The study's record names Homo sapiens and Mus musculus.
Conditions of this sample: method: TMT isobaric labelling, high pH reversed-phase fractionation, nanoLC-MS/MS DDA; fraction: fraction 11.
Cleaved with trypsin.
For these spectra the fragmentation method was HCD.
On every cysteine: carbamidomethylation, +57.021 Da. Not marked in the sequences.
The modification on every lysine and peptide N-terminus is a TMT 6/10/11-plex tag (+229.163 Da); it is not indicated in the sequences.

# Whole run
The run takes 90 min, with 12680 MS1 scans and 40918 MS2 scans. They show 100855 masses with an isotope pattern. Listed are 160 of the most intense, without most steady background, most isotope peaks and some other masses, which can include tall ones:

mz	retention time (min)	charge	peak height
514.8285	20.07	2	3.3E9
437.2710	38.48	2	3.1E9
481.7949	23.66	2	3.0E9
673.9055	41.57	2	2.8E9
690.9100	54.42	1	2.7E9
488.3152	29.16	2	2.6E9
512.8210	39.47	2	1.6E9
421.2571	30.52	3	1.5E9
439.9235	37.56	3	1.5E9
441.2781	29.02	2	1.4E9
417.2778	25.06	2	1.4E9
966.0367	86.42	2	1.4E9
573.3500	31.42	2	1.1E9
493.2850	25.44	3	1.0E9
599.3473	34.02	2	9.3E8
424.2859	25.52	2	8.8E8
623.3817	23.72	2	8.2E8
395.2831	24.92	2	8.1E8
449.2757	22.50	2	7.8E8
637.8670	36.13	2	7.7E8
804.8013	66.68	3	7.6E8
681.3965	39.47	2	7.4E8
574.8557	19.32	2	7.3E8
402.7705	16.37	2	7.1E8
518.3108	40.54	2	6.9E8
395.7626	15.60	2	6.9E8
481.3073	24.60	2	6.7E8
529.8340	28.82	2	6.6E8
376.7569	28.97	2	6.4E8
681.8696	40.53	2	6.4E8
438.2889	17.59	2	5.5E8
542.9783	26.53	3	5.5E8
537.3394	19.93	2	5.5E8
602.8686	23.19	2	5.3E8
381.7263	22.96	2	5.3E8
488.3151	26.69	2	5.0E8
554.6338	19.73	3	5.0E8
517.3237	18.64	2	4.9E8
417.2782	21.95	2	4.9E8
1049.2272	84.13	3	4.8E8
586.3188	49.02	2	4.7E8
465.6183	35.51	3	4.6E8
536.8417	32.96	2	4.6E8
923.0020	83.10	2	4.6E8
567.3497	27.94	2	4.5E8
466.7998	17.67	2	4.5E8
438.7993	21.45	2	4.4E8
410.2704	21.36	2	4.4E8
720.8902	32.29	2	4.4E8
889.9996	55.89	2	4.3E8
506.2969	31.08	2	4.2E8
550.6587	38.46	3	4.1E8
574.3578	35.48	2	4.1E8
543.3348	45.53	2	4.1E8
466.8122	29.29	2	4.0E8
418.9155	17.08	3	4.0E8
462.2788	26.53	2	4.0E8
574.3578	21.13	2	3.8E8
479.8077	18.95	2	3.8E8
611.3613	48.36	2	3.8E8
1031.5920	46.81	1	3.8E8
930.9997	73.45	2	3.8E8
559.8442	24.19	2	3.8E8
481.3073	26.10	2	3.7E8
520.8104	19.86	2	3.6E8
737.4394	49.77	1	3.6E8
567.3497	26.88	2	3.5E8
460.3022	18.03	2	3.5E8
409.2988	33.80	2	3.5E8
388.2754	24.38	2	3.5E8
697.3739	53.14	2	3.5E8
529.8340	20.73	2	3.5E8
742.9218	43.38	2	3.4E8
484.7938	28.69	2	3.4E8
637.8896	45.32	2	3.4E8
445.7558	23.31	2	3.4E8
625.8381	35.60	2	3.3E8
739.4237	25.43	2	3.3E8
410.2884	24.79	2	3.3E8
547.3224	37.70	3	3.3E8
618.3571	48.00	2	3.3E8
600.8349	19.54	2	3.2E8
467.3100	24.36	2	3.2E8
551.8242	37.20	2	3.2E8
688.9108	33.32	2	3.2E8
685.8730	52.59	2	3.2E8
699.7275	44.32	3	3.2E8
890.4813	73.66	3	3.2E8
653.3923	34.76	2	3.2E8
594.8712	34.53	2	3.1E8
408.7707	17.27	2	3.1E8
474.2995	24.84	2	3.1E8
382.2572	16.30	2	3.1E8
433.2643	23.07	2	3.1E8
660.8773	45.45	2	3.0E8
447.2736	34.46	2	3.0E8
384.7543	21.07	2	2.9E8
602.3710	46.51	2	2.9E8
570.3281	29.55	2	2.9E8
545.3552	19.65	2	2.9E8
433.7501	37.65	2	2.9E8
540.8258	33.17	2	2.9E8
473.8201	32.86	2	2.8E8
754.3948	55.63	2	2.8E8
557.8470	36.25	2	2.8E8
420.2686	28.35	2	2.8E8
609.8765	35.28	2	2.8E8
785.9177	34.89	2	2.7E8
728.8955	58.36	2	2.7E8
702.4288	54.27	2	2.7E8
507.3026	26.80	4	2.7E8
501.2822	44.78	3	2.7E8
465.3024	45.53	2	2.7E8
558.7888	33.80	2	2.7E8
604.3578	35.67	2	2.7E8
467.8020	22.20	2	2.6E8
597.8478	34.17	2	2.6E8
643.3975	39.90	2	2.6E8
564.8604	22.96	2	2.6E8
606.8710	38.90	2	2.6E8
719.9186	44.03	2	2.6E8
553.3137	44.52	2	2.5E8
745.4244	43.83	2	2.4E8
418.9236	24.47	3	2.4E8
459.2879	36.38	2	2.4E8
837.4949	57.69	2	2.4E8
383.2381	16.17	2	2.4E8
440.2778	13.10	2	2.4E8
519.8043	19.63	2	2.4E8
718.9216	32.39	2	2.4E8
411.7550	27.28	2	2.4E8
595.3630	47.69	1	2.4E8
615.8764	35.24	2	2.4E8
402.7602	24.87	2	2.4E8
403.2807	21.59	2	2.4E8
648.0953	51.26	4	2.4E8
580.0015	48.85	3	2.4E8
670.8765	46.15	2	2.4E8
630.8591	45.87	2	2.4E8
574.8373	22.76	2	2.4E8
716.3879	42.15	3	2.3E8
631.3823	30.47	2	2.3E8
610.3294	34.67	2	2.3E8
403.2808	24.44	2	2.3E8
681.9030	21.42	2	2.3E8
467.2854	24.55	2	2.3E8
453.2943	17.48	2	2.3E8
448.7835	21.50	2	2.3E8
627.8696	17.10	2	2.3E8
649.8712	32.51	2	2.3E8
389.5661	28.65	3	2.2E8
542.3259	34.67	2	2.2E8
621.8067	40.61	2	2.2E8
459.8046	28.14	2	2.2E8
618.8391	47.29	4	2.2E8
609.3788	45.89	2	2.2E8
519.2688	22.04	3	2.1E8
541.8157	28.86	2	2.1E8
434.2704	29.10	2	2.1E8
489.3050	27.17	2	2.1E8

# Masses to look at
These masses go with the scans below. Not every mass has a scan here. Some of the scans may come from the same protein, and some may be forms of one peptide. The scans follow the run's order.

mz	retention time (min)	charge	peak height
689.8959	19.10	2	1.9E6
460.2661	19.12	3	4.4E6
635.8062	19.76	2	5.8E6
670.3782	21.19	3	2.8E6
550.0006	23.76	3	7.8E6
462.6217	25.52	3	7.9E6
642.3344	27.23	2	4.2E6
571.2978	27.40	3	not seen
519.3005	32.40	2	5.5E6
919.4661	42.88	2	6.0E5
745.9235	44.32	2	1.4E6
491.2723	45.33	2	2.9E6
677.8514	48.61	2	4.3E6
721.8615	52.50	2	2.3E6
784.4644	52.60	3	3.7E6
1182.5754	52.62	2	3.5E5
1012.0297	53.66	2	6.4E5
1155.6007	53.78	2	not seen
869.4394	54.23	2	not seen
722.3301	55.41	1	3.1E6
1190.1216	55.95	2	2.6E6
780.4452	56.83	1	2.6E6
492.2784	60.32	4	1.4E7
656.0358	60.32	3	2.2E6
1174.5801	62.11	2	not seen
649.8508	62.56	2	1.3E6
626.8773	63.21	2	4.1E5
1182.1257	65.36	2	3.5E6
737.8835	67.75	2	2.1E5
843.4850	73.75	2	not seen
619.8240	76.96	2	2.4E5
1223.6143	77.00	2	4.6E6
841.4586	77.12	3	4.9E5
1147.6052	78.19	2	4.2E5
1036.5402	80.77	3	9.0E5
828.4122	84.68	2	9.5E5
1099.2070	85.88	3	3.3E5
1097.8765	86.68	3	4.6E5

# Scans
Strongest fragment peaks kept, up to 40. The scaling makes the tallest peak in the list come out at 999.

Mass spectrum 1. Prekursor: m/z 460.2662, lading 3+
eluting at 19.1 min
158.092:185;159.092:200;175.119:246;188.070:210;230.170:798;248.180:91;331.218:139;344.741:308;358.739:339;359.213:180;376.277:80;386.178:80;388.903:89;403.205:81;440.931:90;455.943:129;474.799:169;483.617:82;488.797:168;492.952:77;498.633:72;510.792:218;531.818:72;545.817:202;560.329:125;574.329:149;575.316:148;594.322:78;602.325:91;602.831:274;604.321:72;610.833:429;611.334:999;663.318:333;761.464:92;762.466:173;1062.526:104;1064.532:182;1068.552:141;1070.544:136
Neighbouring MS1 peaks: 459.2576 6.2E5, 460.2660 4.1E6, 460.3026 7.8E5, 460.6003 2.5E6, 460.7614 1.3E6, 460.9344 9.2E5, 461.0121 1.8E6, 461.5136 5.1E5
Candidates:
* EKPYNGGR: 0.99
Explained peaks: 158.092 -> y(1)-NH3+ | 175.119 -> y(1)+ | 230.170 -> whole tag | 331.218 -> a(1)+ | 358.739 -> b(2)++ | 359.213 -> b(1)+ | 386.178 -> y(4)-NH3+ | 403.205 -> y(4)+ | 488.797 -> b(4)++ | 510.792 -> y(7)++ | 545.817 -> b(5)++ | 574.329 -> b(6)++ | 594.322 -> b(7)-NH3++ | 663.318 -> y(6)+

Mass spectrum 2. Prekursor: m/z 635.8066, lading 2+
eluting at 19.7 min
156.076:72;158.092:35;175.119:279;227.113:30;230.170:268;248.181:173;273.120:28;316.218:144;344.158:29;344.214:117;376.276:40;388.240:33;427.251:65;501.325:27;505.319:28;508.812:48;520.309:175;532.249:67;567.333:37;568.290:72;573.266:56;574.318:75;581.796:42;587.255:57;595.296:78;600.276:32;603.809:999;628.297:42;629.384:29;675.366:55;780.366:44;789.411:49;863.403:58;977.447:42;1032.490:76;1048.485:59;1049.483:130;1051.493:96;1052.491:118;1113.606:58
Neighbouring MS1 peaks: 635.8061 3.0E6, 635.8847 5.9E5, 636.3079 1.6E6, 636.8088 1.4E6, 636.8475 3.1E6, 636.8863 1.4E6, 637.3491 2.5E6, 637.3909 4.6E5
Candidates:
* NM(ox)FTNQDR: 0.99
Explained peaks: 158.092 -> y(1)-NH3+ | 175.119 -> y(1)+ | 230.170 -> whole tag | 273.120 -> y(2)-NH3+ | 316.218 -> a(1)+ | 344.214 -> b(1)+ | 427.251 -> b(2)-CH4SO+ | 532.249 -> y(4)+ | 574.318 -> b(3)-CH4SO+ | 603.809 -> p-CH4SO++ | 675.366 -> b(4)-CH4SO+ | 780.366 -> y(6)+ | 789.411 -> b(5)-CH4SO+ | 863.403 -> y(7)-CH4SO+ | 1032.490 -> b(7)-CH4SO+

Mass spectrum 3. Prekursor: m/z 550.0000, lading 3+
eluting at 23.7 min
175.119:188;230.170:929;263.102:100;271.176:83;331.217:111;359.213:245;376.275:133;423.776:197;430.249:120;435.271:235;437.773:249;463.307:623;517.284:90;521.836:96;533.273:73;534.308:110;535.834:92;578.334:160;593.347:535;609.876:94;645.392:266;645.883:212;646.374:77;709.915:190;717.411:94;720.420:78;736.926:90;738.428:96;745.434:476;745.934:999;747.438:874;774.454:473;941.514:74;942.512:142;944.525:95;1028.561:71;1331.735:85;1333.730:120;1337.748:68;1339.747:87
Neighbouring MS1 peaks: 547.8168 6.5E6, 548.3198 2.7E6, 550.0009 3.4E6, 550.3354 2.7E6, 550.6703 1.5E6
Candidates:
* EASKPVDSK: 0.99
Explained peaks: 230.170 -> whole tag | 331.217 -> a(1)+ | 359.213 -> b(1)+ | 376.275 -> y(1)+ | 430.249 -> b(2)+ | 437.773 -> b(4)++ | 463.307 -> y(2)+ | 517.284 -> b(3)+ | 535.834 -> b(6)++ | 578.334 -> y(3)+ | 593.347 -> b(7)++ | 609.876 -> y(7)++ | 645.392 -> y(8)++ | 774.454 -> y(5)+

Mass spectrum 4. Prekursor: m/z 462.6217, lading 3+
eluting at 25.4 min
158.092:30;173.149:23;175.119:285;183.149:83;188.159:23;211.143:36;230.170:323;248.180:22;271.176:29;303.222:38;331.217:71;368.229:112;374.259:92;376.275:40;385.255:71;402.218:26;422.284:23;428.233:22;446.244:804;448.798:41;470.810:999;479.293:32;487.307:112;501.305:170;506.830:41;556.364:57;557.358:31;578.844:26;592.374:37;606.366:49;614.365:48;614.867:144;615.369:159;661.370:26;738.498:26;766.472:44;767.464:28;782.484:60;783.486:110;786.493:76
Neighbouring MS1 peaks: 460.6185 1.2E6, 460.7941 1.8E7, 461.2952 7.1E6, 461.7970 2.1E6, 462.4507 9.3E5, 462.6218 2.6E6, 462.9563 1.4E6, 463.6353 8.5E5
Candidates:
* TDPTKPIR: 0.99
Explained peaks: 158.092 -> y(1)-NH3+ | 175.119 -> y(1)+ | 183.149 -> PI-CO internal | 211.143 -> PI internal | 230.170 -> whole tag | 271.176 -> y(2)-NH3+ | 303.222 -> a(1)+ | 331.217 -> b(1)+ | 368.229 -> y(3)-NH3+ | 385.255 -> y(3)+ | 422.284 -> y(5)++ | 428.233 -> b(2)-H2O+ | 446.244 -> b(2)+ | 470.810 -> y(6)++ | 501.305 -> b(5)++ | 556.364 -> PTK internal

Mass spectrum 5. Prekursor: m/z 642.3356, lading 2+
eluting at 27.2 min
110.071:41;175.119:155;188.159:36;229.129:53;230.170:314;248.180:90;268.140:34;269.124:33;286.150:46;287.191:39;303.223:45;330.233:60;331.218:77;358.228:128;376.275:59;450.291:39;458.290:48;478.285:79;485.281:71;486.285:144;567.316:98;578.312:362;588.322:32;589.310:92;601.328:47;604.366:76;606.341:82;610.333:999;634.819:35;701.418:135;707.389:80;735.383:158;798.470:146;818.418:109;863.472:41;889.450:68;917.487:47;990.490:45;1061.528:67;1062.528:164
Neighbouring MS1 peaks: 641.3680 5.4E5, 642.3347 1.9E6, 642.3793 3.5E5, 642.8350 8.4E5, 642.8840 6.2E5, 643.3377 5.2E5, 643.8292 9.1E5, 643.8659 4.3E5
Candidates:
* TFQEM(ox)VQR: 0.99
Explained peaks: 175.119 -> y(1)+ | 230.170 -> whole tag | 286.150 -> y(2)-NH3+ | 303.223 -> a(1)+ | 331.218 -> b(1)+ | 450.291 -> a(2)+ | 478.285 -> b(2)+ | 485.281 -> y(4)-CH4SO+ | 589.310 -> b(3)-NH3+ | 606.341 -> b(3)+ | 610.333 -> p-CH4SO++ | 707.389 -> a(4)+ | 735.383 -> b(4)+ | 818.418 -> b(5)-CH4SO+ | 889.450 -> y(7)-CH4SO+ | 917.487 -> b(6)-CH4SO+

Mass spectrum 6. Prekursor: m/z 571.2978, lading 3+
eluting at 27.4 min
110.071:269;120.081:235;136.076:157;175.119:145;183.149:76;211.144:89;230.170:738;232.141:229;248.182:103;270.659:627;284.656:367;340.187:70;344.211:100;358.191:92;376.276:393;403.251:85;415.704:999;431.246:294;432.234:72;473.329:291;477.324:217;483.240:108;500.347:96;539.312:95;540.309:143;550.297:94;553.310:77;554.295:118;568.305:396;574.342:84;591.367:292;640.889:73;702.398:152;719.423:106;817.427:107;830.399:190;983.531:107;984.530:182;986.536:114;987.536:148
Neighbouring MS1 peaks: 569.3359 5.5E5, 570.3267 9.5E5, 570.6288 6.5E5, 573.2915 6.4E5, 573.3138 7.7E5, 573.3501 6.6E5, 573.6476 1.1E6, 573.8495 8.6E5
Candidates:
* NSHFDYQNTK: 0.99
Explained peaks: 110.071 -> H immonium | 120.081 -> F immonium | 136.076 -> Y immonium | 230.170 -> whole tag | 284.656 -> b(3)++ | 344.211 -> b(1)+ | 358.191 -> b(4)++ | 376.276 -> y(1)+ | 403.251 -> a(2)+ | 415.704 -> b(5)++ | 431.246 -> b(2)+ | 477.324 -> y(2)+ | 540.309 -> a(3)+ | 550.297 -> b(3)-H2O+ | 568.305 -> b(3)+ | 574.342 -> y(3)-NH3+ | 591.367 -> y(3)+ | 702.398 -> y(4)-NH3+ | 719.423 -> y(4)+ | 830.399 -> b(5)+

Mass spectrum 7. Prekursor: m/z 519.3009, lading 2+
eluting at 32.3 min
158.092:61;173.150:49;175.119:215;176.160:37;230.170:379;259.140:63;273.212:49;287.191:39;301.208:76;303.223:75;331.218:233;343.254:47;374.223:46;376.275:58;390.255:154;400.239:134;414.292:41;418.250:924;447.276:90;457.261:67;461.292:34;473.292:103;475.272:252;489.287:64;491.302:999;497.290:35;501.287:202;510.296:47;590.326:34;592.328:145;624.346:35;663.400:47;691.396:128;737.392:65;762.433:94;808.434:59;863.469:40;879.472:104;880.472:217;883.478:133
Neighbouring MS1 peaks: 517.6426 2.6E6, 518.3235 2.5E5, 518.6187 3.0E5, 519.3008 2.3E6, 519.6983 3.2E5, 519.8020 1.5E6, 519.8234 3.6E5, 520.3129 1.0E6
Candidates:
* AFGSVATR: 0.99
Explained peaks: 158.092 -> y(1)-NH3+ | 175.119 -> y(1)+ | 230.170 -> whole tag | 259.140 -> y(2)-NH3+ | 273.212 -> a(1)+ | 301.208 -> b(1)+ | 510.296 -> p-H2O++ | 590.326 -> y(6)+ | 592.328 -> b(4)+ | 663.400 -> a(5)+ | 691.396 -> b(5)+ | 737.392 -> y(7)+ | 762.433 -> b(6)+

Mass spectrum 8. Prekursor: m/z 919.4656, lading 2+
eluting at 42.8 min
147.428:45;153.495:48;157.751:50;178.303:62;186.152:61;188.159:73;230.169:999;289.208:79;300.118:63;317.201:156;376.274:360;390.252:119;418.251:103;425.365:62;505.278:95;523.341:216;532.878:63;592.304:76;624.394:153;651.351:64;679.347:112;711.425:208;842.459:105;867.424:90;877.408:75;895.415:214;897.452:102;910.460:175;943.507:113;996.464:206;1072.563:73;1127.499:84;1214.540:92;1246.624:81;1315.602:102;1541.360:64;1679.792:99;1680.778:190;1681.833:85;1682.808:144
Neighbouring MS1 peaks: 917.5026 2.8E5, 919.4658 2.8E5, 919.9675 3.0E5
Candidates:
* STSSSSETMSTFK: 0.99
Explained peaks: 230.169 -> whole tag | 289.208 -> a(1)+ | 317.201 -> b(1)+ | 376.274 -> y(1)+ | 390.252 -> a(2)+ | 418.251 -> b(2)+ | 505.278 -> b(3)+ | 523.341 -> y(2)+ | 592.304 -> b(4)+ | 624.394 -> y(3)+ | 651.351 -> a(5)+ | 679.347 -> b(5)+ | 711.425 -> y(4)+ | 842.459 -> y(5)+ | 867.424 -> a(7)+ | 877.408 -> b(7)-H2O+ | 895.415 -> b(7)+ | 910.460 -> p-H2O++ | 943.507 -> y(6)+ | 996.464 -> b(8)+ | 1072.563 -> y(7)+ | 1127.499 -> b(9)+ | 1214.540 -> b(10)+ | 1246.624 -> y(9)+ | 1315.602 -> b(11)+

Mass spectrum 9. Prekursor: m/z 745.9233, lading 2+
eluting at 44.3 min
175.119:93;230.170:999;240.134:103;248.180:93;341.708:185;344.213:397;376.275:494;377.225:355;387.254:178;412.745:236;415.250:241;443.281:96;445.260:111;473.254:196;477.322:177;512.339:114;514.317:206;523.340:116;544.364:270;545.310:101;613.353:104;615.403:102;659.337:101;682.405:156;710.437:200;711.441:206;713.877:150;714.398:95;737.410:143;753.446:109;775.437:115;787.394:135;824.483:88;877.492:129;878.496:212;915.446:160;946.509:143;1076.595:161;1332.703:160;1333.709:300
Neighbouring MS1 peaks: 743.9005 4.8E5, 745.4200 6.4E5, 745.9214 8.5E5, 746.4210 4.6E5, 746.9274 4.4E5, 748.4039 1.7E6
Candidates:
* NEWQQVTK: 0.99
Explained peaks: 230.170 -> whole tag | 344.213 -> b(1)+ | 376.275 -> y(1)+ | 445.260 -> a(2)+ | 473.254 -> b(2)+ | 477.322 -> y(2)+ | 659.337 -> b(3)+ | 737.410 -> p-NH3++ | 787.394 -> b(4)+ | 915.446 -> b(5)+

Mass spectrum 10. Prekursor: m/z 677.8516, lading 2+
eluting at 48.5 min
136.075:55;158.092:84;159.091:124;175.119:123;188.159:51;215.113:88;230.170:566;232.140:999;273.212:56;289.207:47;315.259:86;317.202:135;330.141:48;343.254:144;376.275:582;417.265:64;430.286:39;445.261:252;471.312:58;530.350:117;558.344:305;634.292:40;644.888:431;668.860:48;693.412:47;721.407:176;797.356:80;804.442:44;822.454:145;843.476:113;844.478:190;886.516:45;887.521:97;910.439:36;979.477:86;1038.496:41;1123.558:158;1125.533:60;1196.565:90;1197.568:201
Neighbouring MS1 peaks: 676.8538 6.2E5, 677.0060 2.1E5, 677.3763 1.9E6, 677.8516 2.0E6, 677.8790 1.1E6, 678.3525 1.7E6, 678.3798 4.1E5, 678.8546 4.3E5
Candidates:
* SQIYTWDGR: 0.99
Explained peaks: 136.075 -> Y immonium | 158.092 -> y(1)-NH3+ | 159.091 -> W immonium | 175.119 -> y(1)+ | 215.113 -> y(2)-NH3+ | 230.170 -> whole tag | 232.140 -> y(2)+ | 289.207 -> a(1)+ | 317.202 -> b(1)+ | 330.141 -> y(3)-NH3+ | 417.265 -> a(2)+ | 445.261 -> b(2)+ | 530.350 -> a(3)+ | 558.344 -> b(3)+ | 634.292 -> y(5)+ | 693.412 -> a(4)+ | 721.407 -> b(4)+ | 797.356 -> y(6)+ | 804.442 -> b(5)-H2O+ | 822.454 -> b(5)+ | 910.439 -> y(7)+ | 1038.496 -> y(8)+ | 1123.558 -> b(7)+

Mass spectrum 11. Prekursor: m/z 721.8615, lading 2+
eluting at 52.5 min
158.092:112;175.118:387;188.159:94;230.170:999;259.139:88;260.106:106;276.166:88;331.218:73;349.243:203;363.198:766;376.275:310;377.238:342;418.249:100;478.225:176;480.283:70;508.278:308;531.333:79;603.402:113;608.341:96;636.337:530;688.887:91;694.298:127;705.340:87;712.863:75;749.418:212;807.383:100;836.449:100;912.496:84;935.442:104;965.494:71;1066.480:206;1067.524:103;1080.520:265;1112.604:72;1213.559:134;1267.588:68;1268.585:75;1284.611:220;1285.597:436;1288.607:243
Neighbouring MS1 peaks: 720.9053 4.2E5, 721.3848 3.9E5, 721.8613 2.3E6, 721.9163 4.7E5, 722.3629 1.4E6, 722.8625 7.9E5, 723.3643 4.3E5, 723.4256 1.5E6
Candidates:
* FMQISEDSTR: 0.99
Explained peaks: 158.092 -> y(1)-NH3+ | 175.118 -> y(1)+ | 230.170 -> whole tag | 259.139 -> y(2)-NH3+ | 260.106 -> MQ internal | 276.166 -> y(2)+ | 349.243 -> a(1)+ | 363.198 -> y(3)+ | 377.238 -> b(1)+ | 478.225 -> y(4)+ | 480.283 -> a(2)+ | 508.278 -> b(2)+ | 608.341 -> a(3)+ | 636.337 -> b(3)+ | 694.298 -> y(6)+ | 749.418 -> b(4)+ | 807.383 -> y(7)+ | 836.449 -> b(5)+ | 935.442 -> y(8)+ | 965.494 -> b(6)+ | 1066.480 -> y(9)+ | 1080.520 -> b(7)+

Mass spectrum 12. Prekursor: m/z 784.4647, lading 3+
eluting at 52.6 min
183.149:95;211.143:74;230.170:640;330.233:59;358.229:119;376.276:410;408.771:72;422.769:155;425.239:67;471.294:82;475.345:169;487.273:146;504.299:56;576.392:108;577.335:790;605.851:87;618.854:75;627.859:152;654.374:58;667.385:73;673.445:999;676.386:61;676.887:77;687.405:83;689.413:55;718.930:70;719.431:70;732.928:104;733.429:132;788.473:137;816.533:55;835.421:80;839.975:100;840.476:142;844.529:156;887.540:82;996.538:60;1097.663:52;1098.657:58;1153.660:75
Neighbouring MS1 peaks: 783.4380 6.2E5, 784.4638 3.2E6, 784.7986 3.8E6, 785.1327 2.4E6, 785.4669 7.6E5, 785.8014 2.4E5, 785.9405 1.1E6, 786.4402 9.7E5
Candidates:
* QEKPPDTPIVDPTVK: 0.99
Explained peaks: 183.149 -> PI-CO internal | 211.143 -> PI internal | 230.170 -> whole tag | 330.233 -> a(1)+ | 358.229 -> b(1)+ | 376.276 -> y(1)+ | 422.769 -> b(3)++ | 425.239 -> PIVD internal | 471.294 -> b(4)++ | 475.345 -> y(2)+ | 487.273 -> b(2)+ | 576.392 -> y(3)+ | 577.335 -> b(6)++ | 618.854 -> b(7)-H2O++ | 627.859 -> b(7)++ | 667.385 -> b(8)-H2O++ | 673.445 -> y(4)+ | 676.386 -> b(8)++ | 676.887 -> b(8)++ isotope | 732.928 -> b(9)++ | 733.429 -> b(9)++ isotope | 788.473 -> y(5)+ | 816.533 -> a(3)+ | 839.975 -> b(11)++ | 840.476 -> b(11)++ isotope | 844.529 -> b(3)+ | 887.540 -> y(6)+ | 1153.660 -> b(6)+

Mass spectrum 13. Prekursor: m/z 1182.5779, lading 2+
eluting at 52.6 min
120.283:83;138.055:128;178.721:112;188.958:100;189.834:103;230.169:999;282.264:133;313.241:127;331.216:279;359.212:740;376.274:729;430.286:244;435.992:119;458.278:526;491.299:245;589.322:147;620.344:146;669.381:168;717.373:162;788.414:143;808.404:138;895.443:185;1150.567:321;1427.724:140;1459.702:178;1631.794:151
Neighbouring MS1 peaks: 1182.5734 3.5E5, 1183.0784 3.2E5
Candidates:
* EVMQATATSGFTSGM(ox)EDK: 0.85
Explained peaks: 230.169 -> whole tag | 331.216 -> a(1)+ | 359.212 -> b(1)+ | 376.274 -> y(1)+ | 430.286 -> a(2)+ | 458.278 -> b(2)+ | 491.299 -> y(2)+ | 589.322 -> b(3)+ | 620.344 -> y(3)+ | 717.373 -> b(4)+ | 788.414 -> b(5)+ | 1150.567 -> p-CH4SO++

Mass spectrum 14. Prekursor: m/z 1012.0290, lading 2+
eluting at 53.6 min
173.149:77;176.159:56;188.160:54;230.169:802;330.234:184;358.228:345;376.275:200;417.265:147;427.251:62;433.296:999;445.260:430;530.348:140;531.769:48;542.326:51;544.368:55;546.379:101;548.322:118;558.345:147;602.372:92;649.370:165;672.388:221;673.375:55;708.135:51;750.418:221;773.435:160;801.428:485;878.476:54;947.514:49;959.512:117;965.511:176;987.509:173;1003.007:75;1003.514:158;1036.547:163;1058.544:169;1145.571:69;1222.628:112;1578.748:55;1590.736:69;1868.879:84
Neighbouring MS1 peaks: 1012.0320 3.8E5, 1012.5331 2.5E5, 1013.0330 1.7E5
Candidates:
* QSINEWASQTTDGK: 0.99
Explained peaks: 230.169 -> whole tag | 330.234 -> a(1)+ | 358.228 -> b(1)+ | 376.275 -> y(1)+ | 417.265 -> a(2)+ | 427.251 -> b(2)-H2O+ | 433.296 -> y(2)+ | 445.260 -> b(2)+ | 530.348 -> a(3)+ | 548.322 -> y(3)+ | 558.345 -> b(3)+ | 649.370 -> y(4)+ | 672.388 -> b(4)+ | 750.418 -> y(5)+ | 773.435 -> a(5)+ | 801.428 -> b(5)+ | 878.476 -> y(6)+ | 959.512 -> a(6)+ | 965.511 -> y(7)+ | 987.509 -> b(6)+ | 1003.514 -> p-NH3++ | 1036.547 -> y(8)+ | 1058.544 -> b(7)+ | 1145.571 -> b(8)+ | 1222.628 -> y(9)+

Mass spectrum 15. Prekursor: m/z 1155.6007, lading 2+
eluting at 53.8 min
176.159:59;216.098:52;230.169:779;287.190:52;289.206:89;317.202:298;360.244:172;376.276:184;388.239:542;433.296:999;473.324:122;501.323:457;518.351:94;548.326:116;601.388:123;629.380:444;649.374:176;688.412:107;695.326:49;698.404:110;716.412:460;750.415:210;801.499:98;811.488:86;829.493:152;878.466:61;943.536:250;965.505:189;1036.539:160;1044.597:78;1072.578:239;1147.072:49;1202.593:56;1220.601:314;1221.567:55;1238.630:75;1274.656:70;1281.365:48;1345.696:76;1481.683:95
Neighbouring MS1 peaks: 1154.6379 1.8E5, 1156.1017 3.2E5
Against scan 14, this peptide measures about 287.14 Da heavier. Recurring here: scan 14's y(1)+, y(2)+, y(3)+, y(4)+, y(5)+, y(6)+, y(7)+ and y(8)+. Moved by the same mass: scan 14's b(6)+ to 1274.656 (b(9)+ here), b(7)+ to 1345.696 (b(10)+ here).
Candidates:
* SALQSINEW(ox)ASQTTDGK: 0.90
Explained peaks: 216.098 -> QS internal | 230.169 -> whole tag | 289.206 -> a(1)+ | 317.202 -> b(1)+ | 360.244 -> a(2)+ | 376.276 -> y(1)+ | 388.239 -> b(2)+ | 433.296 -> y(2)+ | 473.324 -> a(3)+ | 501.323 -> b(3)+ | 548.326 -> y(3)+ | 601.388 -> a(4)+ | 629.380 -> b(4)+ | 649.374 -> y(4)+ | 698.404 -> b(5)-H2O+ | 716.412 -> b(5)+ | 750.415 -> y(5)+ | 801.499 -> a(6)+ | 811.488 -> b(6)-H2O+ | 829.493 -> b(6)+ | 878.466 -> y(6)+ | 943.536 -> b(7)+ | 965.505 -> y(7)+ | 1036.539 -> y(8)+ | 1072.578 -> b(8)+ | 1147.072 -> p-NH3++ | 1220.601 -> y(9)-H2O+ | 1238.630 -> y(9)+ | 1274.656 -> b(9)+ | 1345.696 -> b(10)+ | 1481.683 -> y(11)+

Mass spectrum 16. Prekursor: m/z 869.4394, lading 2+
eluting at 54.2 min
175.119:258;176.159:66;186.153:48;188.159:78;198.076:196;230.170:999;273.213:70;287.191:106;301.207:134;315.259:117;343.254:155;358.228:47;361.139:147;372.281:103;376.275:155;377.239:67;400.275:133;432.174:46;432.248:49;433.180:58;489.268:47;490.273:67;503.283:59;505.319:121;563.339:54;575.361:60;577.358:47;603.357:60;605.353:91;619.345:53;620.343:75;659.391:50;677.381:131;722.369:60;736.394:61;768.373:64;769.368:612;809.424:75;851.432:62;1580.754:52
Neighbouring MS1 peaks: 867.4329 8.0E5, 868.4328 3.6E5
Candidates:
* GLYNYYDDEK: 0.99
Explained peaks: 230.170 -> whole tag | 287.191 -> b(1)+ | 372.281 -> a(2)+ | 376.275 -> y(1)+ | 400.275 -> b(2)+ | 505.319 -> y(2)+ | 563.339 -> b(3)+ | 620.343 -> y(3)+ | 677.381 -> b(4)+

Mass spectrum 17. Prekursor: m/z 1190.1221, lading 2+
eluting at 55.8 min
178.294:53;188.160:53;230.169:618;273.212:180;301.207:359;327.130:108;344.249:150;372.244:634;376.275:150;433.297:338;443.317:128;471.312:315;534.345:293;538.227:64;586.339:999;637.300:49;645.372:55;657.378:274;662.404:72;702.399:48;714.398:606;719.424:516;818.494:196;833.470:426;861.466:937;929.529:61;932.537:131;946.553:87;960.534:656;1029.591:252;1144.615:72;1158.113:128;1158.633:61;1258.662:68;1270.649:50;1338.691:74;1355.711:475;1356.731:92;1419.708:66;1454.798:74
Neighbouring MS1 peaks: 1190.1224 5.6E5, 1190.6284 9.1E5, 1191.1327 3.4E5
Candidates:
* AAVDAGFVPNDM(ox)QVGQTGK: 0.99
Explained peaks: 230.169 -> whole tag | 273.212 -> a(1)+ | 301.207 -> b(1)+ | 327.130 -> PND internal | 344.249 -> a(2)+ | 372.244 -> b(2)+ | 376.275 -> y(1)+ | 433.297 -> y(2)+ | 443.317 -> a(3)+ | 471.312 -> b(3)+ | 534.345 -> y(3)+ | 586.339 -> b(4)+ | 645.372 -> y(4)-NH3+ | 657.378 -> b(5)+ | 662.404 -> y(4)+ | 702.399 -> y(5)-NH3+ | 714.398 -> b(6)+ | 719.424 -> y(5)+ | 818.494 -> y(6)+ | 833.470 -> a(7)+ | 861.466 -> b(7)+ | 929.529 -> y(7)-NH3+ | 932.537 -> a(8)+ | 946.553 -> y(7)+ | 960.534 -> b(8)+ | 1029.591 -> y(8)-CH4SO+ | 1144.615 -> y(9)-CH4SO+ | 1258.662 -> y(10)-CH4SO+ | 1355.711 -> y(11)-CH4SO+ | 1419.708 -> y(11)+

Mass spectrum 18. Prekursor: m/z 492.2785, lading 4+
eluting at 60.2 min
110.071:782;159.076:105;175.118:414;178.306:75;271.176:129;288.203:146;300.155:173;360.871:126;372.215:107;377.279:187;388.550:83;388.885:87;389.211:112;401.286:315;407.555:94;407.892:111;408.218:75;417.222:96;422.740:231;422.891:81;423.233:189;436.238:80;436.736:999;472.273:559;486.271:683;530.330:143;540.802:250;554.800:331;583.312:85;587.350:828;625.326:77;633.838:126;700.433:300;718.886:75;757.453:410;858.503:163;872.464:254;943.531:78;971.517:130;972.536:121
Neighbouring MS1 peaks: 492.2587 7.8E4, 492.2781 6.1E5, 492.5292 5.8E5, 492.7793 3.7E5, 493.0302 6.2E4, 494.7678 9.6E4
Candidates:
* LRDEEVHTGLGELLR: 0.99
Explained peaks: 110.071 -> H immonium | 159.076 -> TG internal | 175.118 -> y(1)+ | 271.176 -> y(2)-NH3+ | 288.203 -> y(2)+ | 300.155 -> LGE internal | 372.215 -> b(4)++ | 401.286 -> y(3)+ | 422.891 -> b(9)+++ | 436.736 -> b(5)++ | 486.271 -> b(6)++ | 530.330 -> y(4)+ | 554.800 -> b(7)++ | 587.350 -> y(5)+ | 625.326 -> b(9)-NH3++ | 633.838 -> b(9)++ | 700.433 -> y(6)+ | 718.886 -> b(11)++ | 757.453 -> y(7)+ | 858.503 -> y(8)+ | 872.464 -> b(5)+

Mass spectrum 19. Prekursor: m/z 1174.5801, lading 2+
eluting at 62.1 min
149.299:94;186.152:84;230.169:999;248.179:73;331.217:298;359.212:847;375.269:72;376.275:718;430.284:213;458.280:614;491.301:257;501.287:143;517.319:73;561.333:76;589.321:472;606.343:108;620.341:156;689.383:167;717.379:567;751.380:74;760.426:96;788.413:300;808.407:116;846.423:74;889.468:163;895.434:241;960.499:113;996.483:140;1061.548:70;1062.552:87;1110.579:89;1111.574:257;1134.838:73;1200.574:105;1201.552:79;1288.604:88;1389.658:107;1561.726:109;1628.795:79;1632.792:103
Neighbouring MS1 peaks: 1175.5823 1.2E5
Relative to scan 13, the neutral mass is about 16.00 Da lighter. The peaks in common include that scan's b(1)+, b(2)+, b(3)+, b(4)+, b(5)+, y(1)+, y(2)+ and y(3)+.
Candidates:
* EVMQATATSGFTSGMEDK: 0.99
Explained peaks: 230.169 -> whole tag | 331.217 -> a(1)+ | 359.212 -> b(1)+ | 376.275 -> y(1)+ | 430.284 -> a(2)+ | 458.280 -> b(2)+ | 491.301 -> y(2)+ | 589.321 -> b(3)+ | 620.341 -> y(3)+ | 689.383 -> a(4)+ | 717.379 -> b(4)+ | 751.380 -> y(4)+ | 788.413 -> b(5)+ | 808.407 -> y(5)+ | 889.468 -> b(6)+ | 895.434 -> y(6)+ | 960.499 -> b(7)+ | 996.483 -> y(7)+ | 1061.548 -> b(8)+ | 1062.552 -> b(8)+ isotope | 1200.574 -> y(9)+

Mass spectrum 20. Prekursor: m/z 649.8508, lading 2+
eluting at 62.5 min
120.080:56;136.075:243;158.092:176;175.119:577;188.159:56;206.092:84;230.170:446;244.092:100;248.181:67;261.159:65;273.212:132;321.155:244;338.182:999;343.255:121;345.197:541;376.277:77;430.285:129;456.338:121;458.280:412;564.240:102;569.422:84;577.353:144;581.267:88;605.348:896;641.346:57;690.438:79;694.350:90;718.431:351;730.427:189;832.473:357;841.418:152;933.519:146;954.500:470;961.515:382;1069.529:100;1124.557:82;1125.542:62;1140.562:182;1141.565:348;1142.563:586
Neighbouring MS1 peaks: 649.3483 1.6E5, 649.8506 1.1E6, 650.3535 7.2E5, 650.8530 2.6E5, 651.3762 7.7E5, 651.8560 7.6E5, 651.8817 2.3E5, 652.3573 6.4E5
Candidates:
* DLFINEYR: 0.99
Explained peaks: 120.080 -> F immonium | 136.075 -> Y immonium | 158.092 -> y(1)-NH3+ | 175.119 -> y(1)+ | 230.170 -> whole tag | 244.092 -> NE internal | 261.159 -> LF internal | 321.155 -> y(2)-NH3+ | 338.182 -> y(2)+ | 345.197 -> b(1)+ | 430.285 -> a(2)+ | 458.280 -> b(2)+ | 564.240 -> y(4)-NH3+ | 577.353 -> a(3)+ | 581.267 -> y(4)+ | 605.348 -> b(3)+ | 690.438 -> a(4)+ | 694.350 -> y(5)+ | 718.431 -> b(4)+ | 832.473 -> b(5)+ | 841.418 -> y(6)+ | 933.519 -> a(6)+ | 954.500 -> y(7)+ | 961.515 -> b(6)+

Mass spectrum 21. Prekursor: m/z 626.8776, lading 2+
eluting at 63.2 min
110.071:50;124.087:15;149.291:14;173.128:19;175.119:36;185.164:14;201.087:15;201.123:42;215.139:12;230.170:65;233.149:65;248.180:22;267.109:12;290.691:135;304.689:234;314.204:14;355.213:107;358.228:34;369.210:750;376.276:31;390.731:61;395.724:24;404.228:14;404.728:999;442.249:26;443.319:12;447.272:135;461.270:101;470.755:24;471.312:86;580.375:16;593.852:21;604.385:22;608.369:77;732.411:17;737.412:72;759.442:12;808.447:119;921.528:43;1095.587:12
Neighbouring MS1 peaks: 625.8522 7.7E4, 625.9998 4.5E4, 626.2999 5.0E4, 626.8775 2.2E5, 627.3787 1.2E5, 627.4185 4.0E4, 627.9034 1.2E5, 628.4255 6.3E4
Candidates:
* QLHEAIVTL: 0.99
Explained peaks: 110.071 -> H immonium | 173.128 -> VT-CO internal | 201.087 -> EA internal | 201.123 -> VT internal | 215.139 -> y(2)-H2O+ | 230.170 -> whole tag | 233.149 -> y(2)+ | 267.109 -> HE internal | 314.204 -> y(3)-H2O+ | 358.228 -> b(1)+ | 369.210 -> b(4)++ | 395.724 -> b(5)-H2O++ | 404.728 -> b(5)++ | 443.319 -> a(2)+ | 461.270 -> b(6)++ | 471.312 -> b(2)+ | 580.375 -> a(3)+ | 608.369 -> b(3)+ | 737.412 -> b(4)+ | 808.447 -> b(5)+ | 921.528 -> b(6)+

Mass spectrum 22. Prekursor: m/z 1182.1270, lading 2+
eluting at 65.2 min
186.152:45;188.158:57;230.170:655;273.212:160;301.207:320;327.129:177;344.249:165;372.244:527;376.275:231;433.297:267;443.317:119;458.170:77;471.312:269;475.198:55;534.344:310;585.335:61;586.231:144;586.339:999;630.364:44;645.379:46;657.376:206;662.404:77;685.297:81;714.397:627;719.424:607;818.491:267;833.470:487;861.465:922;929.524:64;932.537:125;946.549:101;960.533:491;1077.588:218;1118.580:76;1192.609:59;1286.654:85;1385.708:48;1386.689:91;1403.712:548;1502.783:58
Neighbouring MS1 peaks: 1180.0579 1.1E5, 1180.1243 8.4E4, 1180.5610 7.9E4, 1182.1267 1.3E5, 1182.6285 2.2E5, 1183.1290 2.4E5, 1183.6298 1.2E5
Against scan 17, the neutral mass is about 15.99 Da lighter. Shared peaks include that scan's b(8)+, y(1)+, y(2)+, y(3)+, y(4)+, y(5)+, y(6)+ and y(7)+. Shifted by that mass: that scan's y(11)+ to 1403.712.
Candidates:
* AAVDAGFVPNDMQVGQTGK: 0.99
Explained peaks: 230.170 -> whole tag | 273.212 -> a(1)+ | 301.207 -> b(1)+ | 327.129 -> PND internal | 344.249 -> a(2)+ | 372.244 -> b(2)+ | 376.275 -> y(1)+ | 433.297 -> y(2)+ | 443.317 -> a(3)+ | 458.170 -> PNDM internal | 471.312 -> b(3)+ | 534.344 -> y(3)+ | 586.231 -> PNDMQ internal | 586.339 -> b(4)+ | 645.379 -> y(4)-NH3+ | 657.376 -> b(5)+ | 662.404 -> y(4)+ | 685.297 -> PNDMQV internal | 714.397 -> b(6)+ | 719.424 -> y(5)+ | 818.491 -> y(6)+ | 833.470 -> a(7)+ | 861.465 -> b(7)+ | 929.524 -> y(7)-NH3+ | 932.537 -> a(8)+ | 946.549 -> y(7)+ | 960.533 -> b(8)+ | 1077.588 -> y(8)+ | 1192.609 -> y(9)+ | 1286.654 -> b(11)+ | 1385.708 -> y(11)-H2O+ | 1386.689 -> y(11)-NH3+ | 1403.712 -> y(11)+ | 1502.783 -> y(12)+

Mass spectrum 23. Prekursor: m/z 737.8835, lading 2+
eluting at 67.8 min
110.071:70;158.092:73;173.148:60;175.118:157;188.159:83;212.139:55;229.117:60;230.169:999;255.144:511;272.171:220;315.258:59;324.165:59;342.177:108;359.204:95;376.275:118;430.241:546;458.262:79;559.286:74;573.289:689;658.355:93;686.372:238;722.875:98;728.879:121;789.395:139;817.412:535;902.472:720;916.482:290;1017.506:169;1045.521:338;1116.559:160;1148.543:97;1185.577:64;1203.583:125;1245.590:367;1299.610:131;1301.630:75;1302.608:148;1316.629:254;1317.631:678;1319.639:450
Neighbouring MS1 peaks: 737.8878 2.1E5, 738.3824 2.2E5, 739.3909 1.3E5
Candidates:
* PMDLMVEASPR: 0.99
Explained peaks: 158.092 -> y(1)-NH3+ | 175.118 -> y(1)+ | 229.117 -> DL internal | 230.169 -> whole tag | 255.144 -> y(2)-NH3+ | 272.171 -> y(2)+ | 342.177 -> y(3)-NH3+ | 359.204 -> y(3)+ | 430.241 -> y(4)+ | 458.262 -> b(2)+ | 559.286 -> y(5)+ | 573.289 -> b(3)+ | 658.355 -> y(6)+ | 686.372 -> b(4)+ | 728.879 -> p-H2O++ | 789.395 -> y(7)+ | 817.412 -> b(5)+ | 902.472 -> y(8)+ | 916.482 -> b(6)+ | 1017.506 -> y(9)+ | 1045.521 -> b(7)+ | 1116.559 -> b(8)+ | 1148.543 -> y(10)+ | 1185.577 -> b(9)-H2O+ | 1203.583 -> b(9)+

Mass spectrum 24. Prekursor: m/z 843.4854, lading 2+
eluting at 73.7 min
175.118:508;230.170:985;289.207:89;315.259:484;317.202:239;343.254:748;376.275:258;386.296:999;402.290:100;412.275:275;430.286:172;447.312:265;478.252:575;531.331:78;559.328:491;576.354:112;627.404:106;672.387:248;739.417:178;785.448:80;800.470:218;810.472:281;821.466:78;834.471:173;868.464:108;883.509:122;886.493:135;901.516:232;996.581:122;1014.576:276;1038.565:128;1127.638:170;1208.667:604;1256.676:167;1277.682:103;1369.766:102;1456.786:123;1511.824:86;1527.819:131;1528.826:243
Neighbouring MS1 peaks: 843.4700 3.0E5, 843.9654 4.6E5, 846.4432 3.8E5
Candidates:
* SLEIQTLPTALDR: 0.99
Explained peaks: 175.118 -> y(1)+ | 230.170 -> whole tag | 289.207 -> a(1)+ | 317.202 -> b(1)+ | 402.290 -> a(2)+ | 412.275 -> b(2)-H2O+ | 430.286 -> b(2)+ | 531.331 -> a(3)+ | 559.328 -> b(3)+ | 785.448 -> y(7)+ | 800.470 -> b(5)+ | 834.471 -> p-H2O++ | 883.509 -> b(6)-H2O+ | 886.493 -> y(8)+ | 901.516 -> b(6)+ | 996.581 -> b(7)-H2O+ | 1127.638 -> y(10)+ | 1256.676 -> y(11)+ | 1369.766 -> y(12)+

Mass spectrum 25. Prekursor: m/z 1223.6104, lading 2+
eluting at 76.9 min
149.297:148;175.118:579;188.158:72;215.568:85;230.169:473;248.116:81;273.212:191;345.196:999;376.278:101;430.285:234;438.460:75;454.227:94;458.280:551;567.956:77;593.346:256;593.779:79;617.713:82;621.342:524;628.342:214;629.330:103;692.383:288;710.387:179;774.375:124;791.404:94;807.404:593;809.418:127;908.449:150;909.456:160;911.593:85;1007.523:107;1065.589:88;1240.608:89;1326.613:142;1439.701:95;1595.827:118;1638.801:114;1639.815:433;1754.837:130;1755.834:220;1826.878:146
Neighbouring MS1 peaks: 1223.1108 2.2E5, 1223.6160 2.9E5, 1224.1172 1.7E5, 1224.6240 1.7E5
Candidates:
* DLYANTVLSGGSTM(ox)YPGIADR: 0.90
Explained peaks: 175.118 -> y(1)+ | 230.169 -> whole tag | 345.196 -> b(1)+ | 430.285 -> a(2)+ | 454.227 -> PGIAD internal | 458.280 -> b(2)+ | 593.346 -> a(3)+ | 621.342 -> b(3)+ | 628.342 -> y(6)+ | 692.383 -> b(4)+ | 774.375 -> y(7)-NH3+ | 791.404 -> y(7)+ | 1754.837 -> y(17)+ | 1755.834 -> y(17)+ isotope

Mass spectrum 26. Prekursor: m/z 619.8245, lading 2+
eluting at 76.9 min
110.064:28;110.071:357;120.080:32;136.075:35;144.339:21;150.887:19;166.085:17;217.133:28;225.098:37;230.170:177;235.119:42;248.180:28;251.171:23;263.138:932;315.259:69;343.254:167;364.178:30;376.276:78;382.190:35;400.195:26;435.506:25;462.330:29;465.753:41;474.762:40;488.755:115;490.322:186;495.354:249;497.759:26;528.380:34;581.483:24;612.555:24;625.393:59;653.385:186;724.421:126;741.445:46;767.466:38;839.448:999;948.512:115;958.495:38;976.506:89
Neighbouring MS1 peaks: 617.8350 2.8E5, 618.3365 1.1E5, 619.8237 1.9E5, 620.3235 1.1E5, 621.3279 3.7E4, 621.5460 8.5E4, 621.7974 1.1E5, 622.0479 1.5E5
Candidates:
* LFYADHPF: 0.99
Explained peaks: 110.071 -> H immonium | 120.080 -> F immonium | 136.075 -> Y immonium | 166.085 -> y(1)+ | 230.170 -> whole tag | 235.119 -> HP internal | 263.138 -> y(2)+ | 315.259 -> a(1)+ | 343.254 -> b(1)+ | 382.190 -> y(3)-H2O+ | 400.195 -> y(3)+ | 462.330 -> a(2)+ | 488.755 -> b(6)++ | 490.322 -> b(2)+ | 625.393 -> a(3)+ | 653.385 -> b(3)+ | 724.421 -> b(4)+ | 839.448 -> b(5)+ | 948.512 -> a(6)+ | 958.495 -> b(6)-H2O+ | 976.506 -> b(6)+

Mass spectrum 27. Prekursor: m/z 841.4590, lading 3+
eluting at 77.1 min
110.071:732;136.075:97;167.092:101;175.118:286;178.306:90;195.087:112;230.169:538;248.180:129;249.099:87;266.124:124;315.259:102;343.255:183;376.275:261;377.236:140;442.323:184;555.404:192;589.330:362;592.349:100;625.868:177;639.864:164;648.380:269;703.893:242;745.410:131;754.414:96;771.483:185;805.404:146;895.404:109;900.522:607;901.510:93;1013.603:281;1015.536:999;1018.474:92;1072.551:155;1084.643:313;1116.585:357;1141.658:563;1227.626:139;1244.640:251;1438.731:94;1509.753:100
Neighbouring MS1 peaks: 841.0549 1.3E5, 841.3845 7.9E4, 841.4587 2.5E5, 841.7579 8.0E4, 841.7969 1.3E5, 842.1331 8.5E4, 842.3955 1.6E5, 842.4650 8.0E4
Candidates:
* IVLSEELAGHQTPITDIATER: 0.99
Explained peaks: 110.071 -> H immonium | 167.092 -> GH-CO internal | 175.118 -> y(1)+ | 195.087 -> GH internal | 230.169 -> whole tag | 266.124 -> HQ internal | 315.259 -> a(1)+ | 343.255 -> b(1)+ | 442.323 -> b(2)+ | 555.404 -> b(3)+ | 589.330 -> y(5)+ | 639.864 -> b(10)++ | 703.893 -> b(11)++ | 745.410 -> b(12)-H2O++ | 754.414 -> b(12)++ | 771.483 -> b(5)+ | 805.404 -> y(7)+ | 900.522 -> b(6)+ | 901.510 -> b(15)-NH3++ | 1013.603 -> b(7)+ | 1015.536 -> y(9)+ | 1084.643 -> b(8)+ | 1116.585 -> y(10)+ | 1141.658 -> b(9)+ | 1227.626 -> y(11)-NH3+ | 1244.640 -> y(11)+ | 1438.731 -> y(13)+ | 1509.753 -> y(14)+

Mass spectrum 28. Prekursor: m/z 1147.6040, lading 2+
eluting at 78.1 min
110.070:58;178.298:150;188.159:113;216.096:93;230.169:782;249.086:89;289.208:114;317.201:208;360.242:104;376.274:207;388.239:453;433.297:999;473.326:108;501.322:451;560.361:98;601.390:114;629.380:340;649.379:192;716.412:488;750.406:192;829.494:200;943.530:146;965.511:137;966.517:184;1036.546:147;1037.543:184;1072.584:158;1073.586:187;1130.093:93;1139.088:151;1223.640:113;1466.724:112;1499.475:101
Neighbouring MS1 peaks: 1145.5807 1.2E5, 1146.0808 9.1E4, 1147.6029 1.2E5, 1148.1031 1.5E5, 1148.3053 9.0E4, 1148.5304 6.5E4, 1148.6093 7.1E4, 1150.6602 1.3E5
Compared with scan 15, the neutral mass is about 15.99 Da lighter. Recurring here: scan 15's b(7)+, b(8)+, y(1)+, y(2)+, y(4)+, y(5)+, y(7)+ and y(8)+.
Candidates:
* SALQSINEWASQTTDGK: 0.99
Explained peaks: 216.096 -> QS internal | 230.169 -> whole tag | 289.208 -> a(1)+ | 317.201 -> b(1)+ | 360.242 -> a(2)+ | 376.274 -> y(1)+ | 388.239 -> b(2)+ | 433.297 -> y(2)+ | 473.326 -> a(3)+ | 501.322 -> b(3)+ | 601.390 -> a(4)+ | 629.380 -> b(4)+ | 649.379 -> y(4)+ | 716.412 -> b(5)+ | 750.406 -> y(5)+ | 829.494 -> b(6)+ | 943.530 -> b(7)+ | 965.511 -> y(7)+ | 1036.546 -> y(8)+ | 1037.543 -> y(8)+ isotope | 1072.584 -> b(8)+ | 1073.586 -> b(8)+ isotope | 1139.088 -> p-NH3++

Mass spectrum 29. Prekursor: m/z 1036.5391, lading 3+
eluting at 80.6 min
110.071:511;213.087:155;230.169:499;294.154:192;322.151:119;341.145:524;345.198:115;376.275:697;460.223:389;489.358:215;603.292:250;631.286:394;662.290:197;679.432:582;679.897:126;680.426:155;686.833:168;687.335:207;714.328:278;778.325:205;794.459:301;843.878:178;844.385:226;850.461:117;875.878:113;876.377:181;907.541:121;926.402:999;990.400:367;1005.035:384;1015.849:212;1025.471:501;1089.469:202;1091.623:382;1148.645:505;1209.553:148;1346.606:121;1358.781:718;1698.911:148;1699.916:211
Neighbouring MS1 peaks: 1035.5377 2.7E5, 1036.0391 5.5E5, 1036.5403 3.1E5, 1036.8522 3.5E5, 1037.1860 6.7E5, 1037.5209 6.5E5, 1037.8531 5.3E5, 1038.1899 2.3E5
Candidates: no confident match

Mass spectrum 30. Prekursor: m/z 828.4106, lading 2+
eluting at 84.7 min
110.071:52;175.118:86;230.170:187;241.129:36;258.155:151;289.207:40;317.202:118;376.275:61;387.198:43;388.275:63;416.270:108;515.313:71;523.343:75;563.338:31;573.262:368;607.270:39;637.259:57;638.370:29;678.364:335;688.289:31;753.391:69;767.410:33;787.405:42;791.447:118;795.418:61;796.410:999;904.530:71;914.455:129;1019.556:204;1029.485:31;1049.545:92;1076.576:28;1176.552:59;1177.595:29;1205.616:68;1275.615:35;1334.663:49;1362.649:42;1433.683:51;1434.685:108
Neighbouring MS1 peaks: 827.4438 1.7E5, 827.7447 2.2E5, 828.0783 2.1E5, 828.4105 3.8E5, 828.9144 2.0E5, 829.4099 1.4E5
Candidates:
* SVFDILDGEEM(ox)R: 0.99
Explained peaks: 175.118 -> y(1)+ | 230.170 -> whole tag | 258.155 -> y(2)-CH4SO+ | 289.207 -> a(1)+ | 317.202 -> b(1)+ | 387.198 -> y(3)-CH4SO+ | 388.275 -> a(2)+ | 416.270 -> b(2)+ | 563.338 -> b(3)+ | 573.262 -> y(5)-CH4SO+ | 637.259 -> y(5)+ | 678.364 -> b(4)+ | 688.289 -> y(6)-CH4SO+ | 791.447 -> b(5)+ | 796.410 -> p-CH4SO++ | 904.530 -> b(6)+ | 914.455 -> y(8)-CH4SO+ | 1019.556 -> b(7)+ | 1029.485 -> y(9)-CH4SO+ | 1076.576 -> b(8)+ | 1176.552 -> y(10)-CH4SO+ | 1205.616 -> b(9)+ | 1275.615 -> y(11)-CH4SO+ | 1334.663 -> b(10)+

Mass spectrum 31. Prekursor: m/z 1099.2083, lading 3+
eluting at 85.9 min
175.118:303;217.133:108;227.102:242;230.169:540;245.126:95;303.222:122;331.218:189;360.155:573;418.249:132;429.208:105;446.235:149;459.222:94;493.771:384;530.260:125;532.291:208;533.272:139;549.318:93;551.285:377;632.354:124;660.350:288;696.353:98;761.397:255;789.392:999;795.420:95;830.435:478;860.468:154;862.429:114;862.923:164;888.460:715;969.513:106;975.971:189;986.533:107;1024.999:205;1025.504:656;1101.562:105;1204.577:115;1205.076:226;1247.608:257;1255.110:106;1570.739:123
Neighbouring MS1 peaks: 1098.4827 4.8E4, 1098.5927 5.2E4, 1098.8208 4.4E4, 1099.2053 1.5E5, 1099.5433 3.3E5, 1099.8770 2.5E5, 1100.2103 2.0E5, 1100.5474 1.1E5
Candidates:
* TSNQEVPFDVPELW(kyn)FGDDRPSLSPSSR: 0.80
Explained peaks: 175.118 -> y(1)+ | 227.102 -> PE internal | 230.169 -> whole tag | 245.126 -> y(2)-NH3+ | 303.222 -> a(1)+ | 331.218 -> b(1)+ | 360.155 -> PFD internal | 418.249 -> b(2)+ | 429.208 -> y(4)-NH3+ | 446.235 -> y(4)+ | 459.222 -> VPFD internal | 493.771 -> y(9)++ | 530.260 -> PELW(kyn) internal | 532.291 -> b(3)+ | 533.272 -> y(5)+ | 551.285 -> y(10)++ | 632.354 -> a(4)+ | 660.350 -> b(4)+ | 761.397 -> a(5)+ | 789.392 -> b(5)+ | 830.435 -> y(8)+ | 860.468 -> a(6)+ | 862.429 -> y(15)++ | 862.923 -> y(15)++ isotope | 888.460 -> b(6)+ | 969.513 -> y(9)-NH3+ | 986.533 -> y(9)+ | 1024.999 -> y(18)++ | 1101.562 -> y(10)+ | 1204.577 -> y(21)++ | 1205.076 -> y(21)++ isotope | 1247.608 -> b(9)+

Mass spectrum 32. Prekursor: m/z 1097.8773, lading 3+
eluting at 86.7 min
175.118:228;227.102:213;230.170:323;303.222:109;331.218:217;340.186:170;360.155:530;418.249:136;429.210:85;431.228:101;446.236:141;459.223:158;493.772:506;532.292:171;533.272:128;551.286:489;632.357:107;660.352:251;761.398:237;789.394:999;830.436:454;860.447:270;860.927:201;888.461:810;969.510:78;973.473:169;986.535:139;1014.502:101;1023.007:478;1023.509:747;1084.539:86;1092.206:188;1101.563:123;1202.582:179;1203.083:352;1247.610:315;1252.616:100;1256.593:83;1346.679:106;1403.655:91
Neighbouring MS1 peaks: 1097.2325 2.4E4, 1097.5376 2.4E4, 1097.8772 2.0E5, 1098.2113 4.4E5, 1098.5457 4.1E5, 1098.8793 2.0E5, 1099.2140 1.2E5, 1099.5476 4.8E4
Candidates:
* TSNQEVPFDVPELWFGDDRPSLSPSSR: 0.99
Explained peaks: 175.118 -> y(1)+ | 227.102 -> PE internal | 230.170 -> whole tag | 303.222 -> a(1)+ | 331.218 -> b(1)+ | 340.186 -> PEL internal | 360.155 -> PFD internal | 418.249 -> b(2)+ | 429.210 -> y(4)-NH3+ | 446.236 -> y(4)+ | 459.223 -> VPFD internal | 493.772 -> y(9)++ | 532.292 -> b(3)+ | 533.272 -> y(5)+ | 551.286 -> y(10)++ | 632.357 -> a(4)+ | 660.352 -> b(4)+ | 761.398 -> a(5)+ | 789.394 -> b(5)+ | 830.436 -> y(8)+ | 888.461 -> b(6)+ | 969.510 -> y(9)-NH3+ | 973.473 -> y(17)++ | 986.535 -> y(9)+ | 1014.502 -> y(18)-NH3++ | 1023.007 -> y(18)++ | 1023.509 -> y(18)++ isotope | 1084.539 -> y(10)-NH3+ | 1092.206 -> p-NH3+++ | 1101.563 -> y(10)+ | 1202.582 -> y(21)++ | 1203.083 -> y(21)++ isotope | 1247.610 -> b(9)+ | 1256.593 -> y(12)-NH3+ | 1346.679 -> b(10)+ | 1403.655 -> y(13)-NH3+

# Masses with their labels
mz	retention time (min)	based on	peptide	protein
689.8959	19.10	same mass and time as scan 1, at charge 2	EKPYNGGR	Thsd7a (or a close relative)
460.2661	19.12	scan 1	EKPYNGGR	Thsd7a (or a close relative)
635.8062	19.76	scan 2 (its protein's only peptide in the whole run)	NM(ox)FTNQDR	Fkbp9 (or a close relative) (rests on one peptide)
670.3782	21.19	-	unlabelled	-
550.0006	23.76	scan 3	EASKPVDSK	Thsd7a
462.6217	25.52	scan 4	TDPTKPIR	Galnt16
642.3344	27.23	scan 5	TFQEM(ox)VQR	Anapc2
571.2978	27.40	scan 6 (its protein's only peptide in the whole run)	NSHFDYQNTK	Adamts3 (rests on one peptide)
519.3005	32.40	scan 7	AFGSVATR	Galnt16
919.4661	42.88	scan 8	STSSSSETMSTFK	Srgap1
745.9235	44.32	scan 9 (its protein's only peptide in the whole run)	NEWQQVTK	Rfx7 (rests on one peptide)
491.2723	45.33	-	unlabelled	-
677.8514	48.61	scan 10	SQIYTWDGR	Cmtr1
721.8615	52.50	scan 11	FMQISEDSTR	Srgap1
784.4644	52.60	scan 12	QEKPPDTPIVDPTVK	Chd5
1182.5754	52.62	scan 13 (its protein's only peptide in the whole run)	EVMQATATSGFTSGM(ox)EDK	Wac (rests on one peptide)
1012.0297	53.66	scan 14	QSINEWASQTTDGK	Serpinh1
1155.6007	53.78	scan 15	SALQSINEW(ox)ASQTTDGK	Serpinh1
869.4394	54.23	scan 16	GLYNYYDDEK	Serpinh1
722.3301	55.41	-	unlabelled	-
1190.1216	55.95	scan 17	AAVDAGFVPNDM(ox)QVGQTGK	Etfa
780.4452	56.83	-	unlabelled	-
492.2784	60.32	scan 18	LRDEEVHTGLGELLR	Serpinh1
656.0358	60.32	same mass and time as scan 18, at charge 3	LRDEEVHTGLGELLR	Serpinh1
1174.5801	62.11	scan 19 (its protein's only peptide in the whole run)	EVMQATATSGFTSGMEDK	Wac (rests on one peptide)
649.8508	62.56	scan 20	DLFINEYR	Anapc2
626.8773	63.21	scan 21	QLHEAIVTL	Lrpprc
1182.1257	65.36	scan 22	AAVDAGFVPNDMQVGQTGK	Etfa
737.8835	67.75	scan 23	PMDLMVEASPR	Ppp2r2a (or a close relative)
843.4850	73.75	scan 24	SLEIQTLPTALDR	Chd5
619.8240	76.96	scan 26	LFYADHPF	Serpinh1
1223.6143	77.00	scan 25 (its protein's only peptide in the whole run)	DLYANTVLSGGSTM(ox)YPGIADR	ACTBL2 (rests on one peptide)
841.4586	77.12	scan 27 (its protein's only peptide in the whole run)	IVLSEELAGHQTPITDIATER	Wdr54 (rests on one peptide)
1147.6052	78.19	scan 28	SALQSINEWASQTTDGK	Serpinh1
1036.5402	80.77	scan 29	unlabelled	-
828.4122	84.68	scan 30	SVFDILDGEEM(ox)R	Cmtr1
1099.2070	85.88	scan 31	TSNQEVPFDVPELW(kyn)FGDDRPSLSPSSR (uncertain)	Lrpprc, if the peptide is right
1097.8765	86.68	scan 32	TSNQEVPFDVPELWFGDDRPSLSPSSR	Lrpprc

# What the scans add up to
- Scans 1 and 3: 2 peptides of Thrombospondin type-1 domain-containing protein 7A (Thsd7a, Q69ZU6). These scans cover residues 473-481 and 1053-1060 of its 1645 residues. 1 of the peptides could also come from a close relative.
- Scans 4 and 7: 2 peptides of Polypeptide N-acetylgalactosaminyltransferase 16 (Galnt16, Q9JJ61). These scans cover residues 281-288 and 393-400 of its 558 residues.
- Scans 5 and 20: 2 peptides of Anaphase-promoting complex subunit 2 (Anapc2, Q8BZQ7). These scans cover residues 183-190 and 528-535 of its 837 residues.
- Scans 8 and 11: 2 peptides of SLIT-ROBO Rho GTPase-activating protein 1 (Srgap1, Q91Z69). These scans cover residues 129-138 and 1004-1016 of its 1062 residues.
- Scans 10 and 30: 2 peptides of Cap-specific mRNA (nucleoside-2'-O-)-methyltransferase 1 (Cmtr1, Q9DBC3). These scans cover residues 203-214 and 608-616 of its 837 residues.
- Scans 12 and 24: 2 peptides of Chromodomain-helicase-DNA-binding protein 5 (Chd5, A2A8L1). These scans cover residues 673-687 and 1591-1603 of its 1946 residues.
- Scans 14, 15, 16, 18, 26 and 28: 5 peptides of Serpin H1 (Serpinh1, P19324). These scans cover residues 101-115, 167-183, 240-249 and 380-387 of its 417 residues.
- Scans 21 and 32: 2 peptides of Leucine-rich PPR motif-containing protein, mitochondrial (Lrpprc, Q6PB66). These scans cover residues 806-814 and 1001-1027 of its 1392 residues. Scan 31 may belong here too.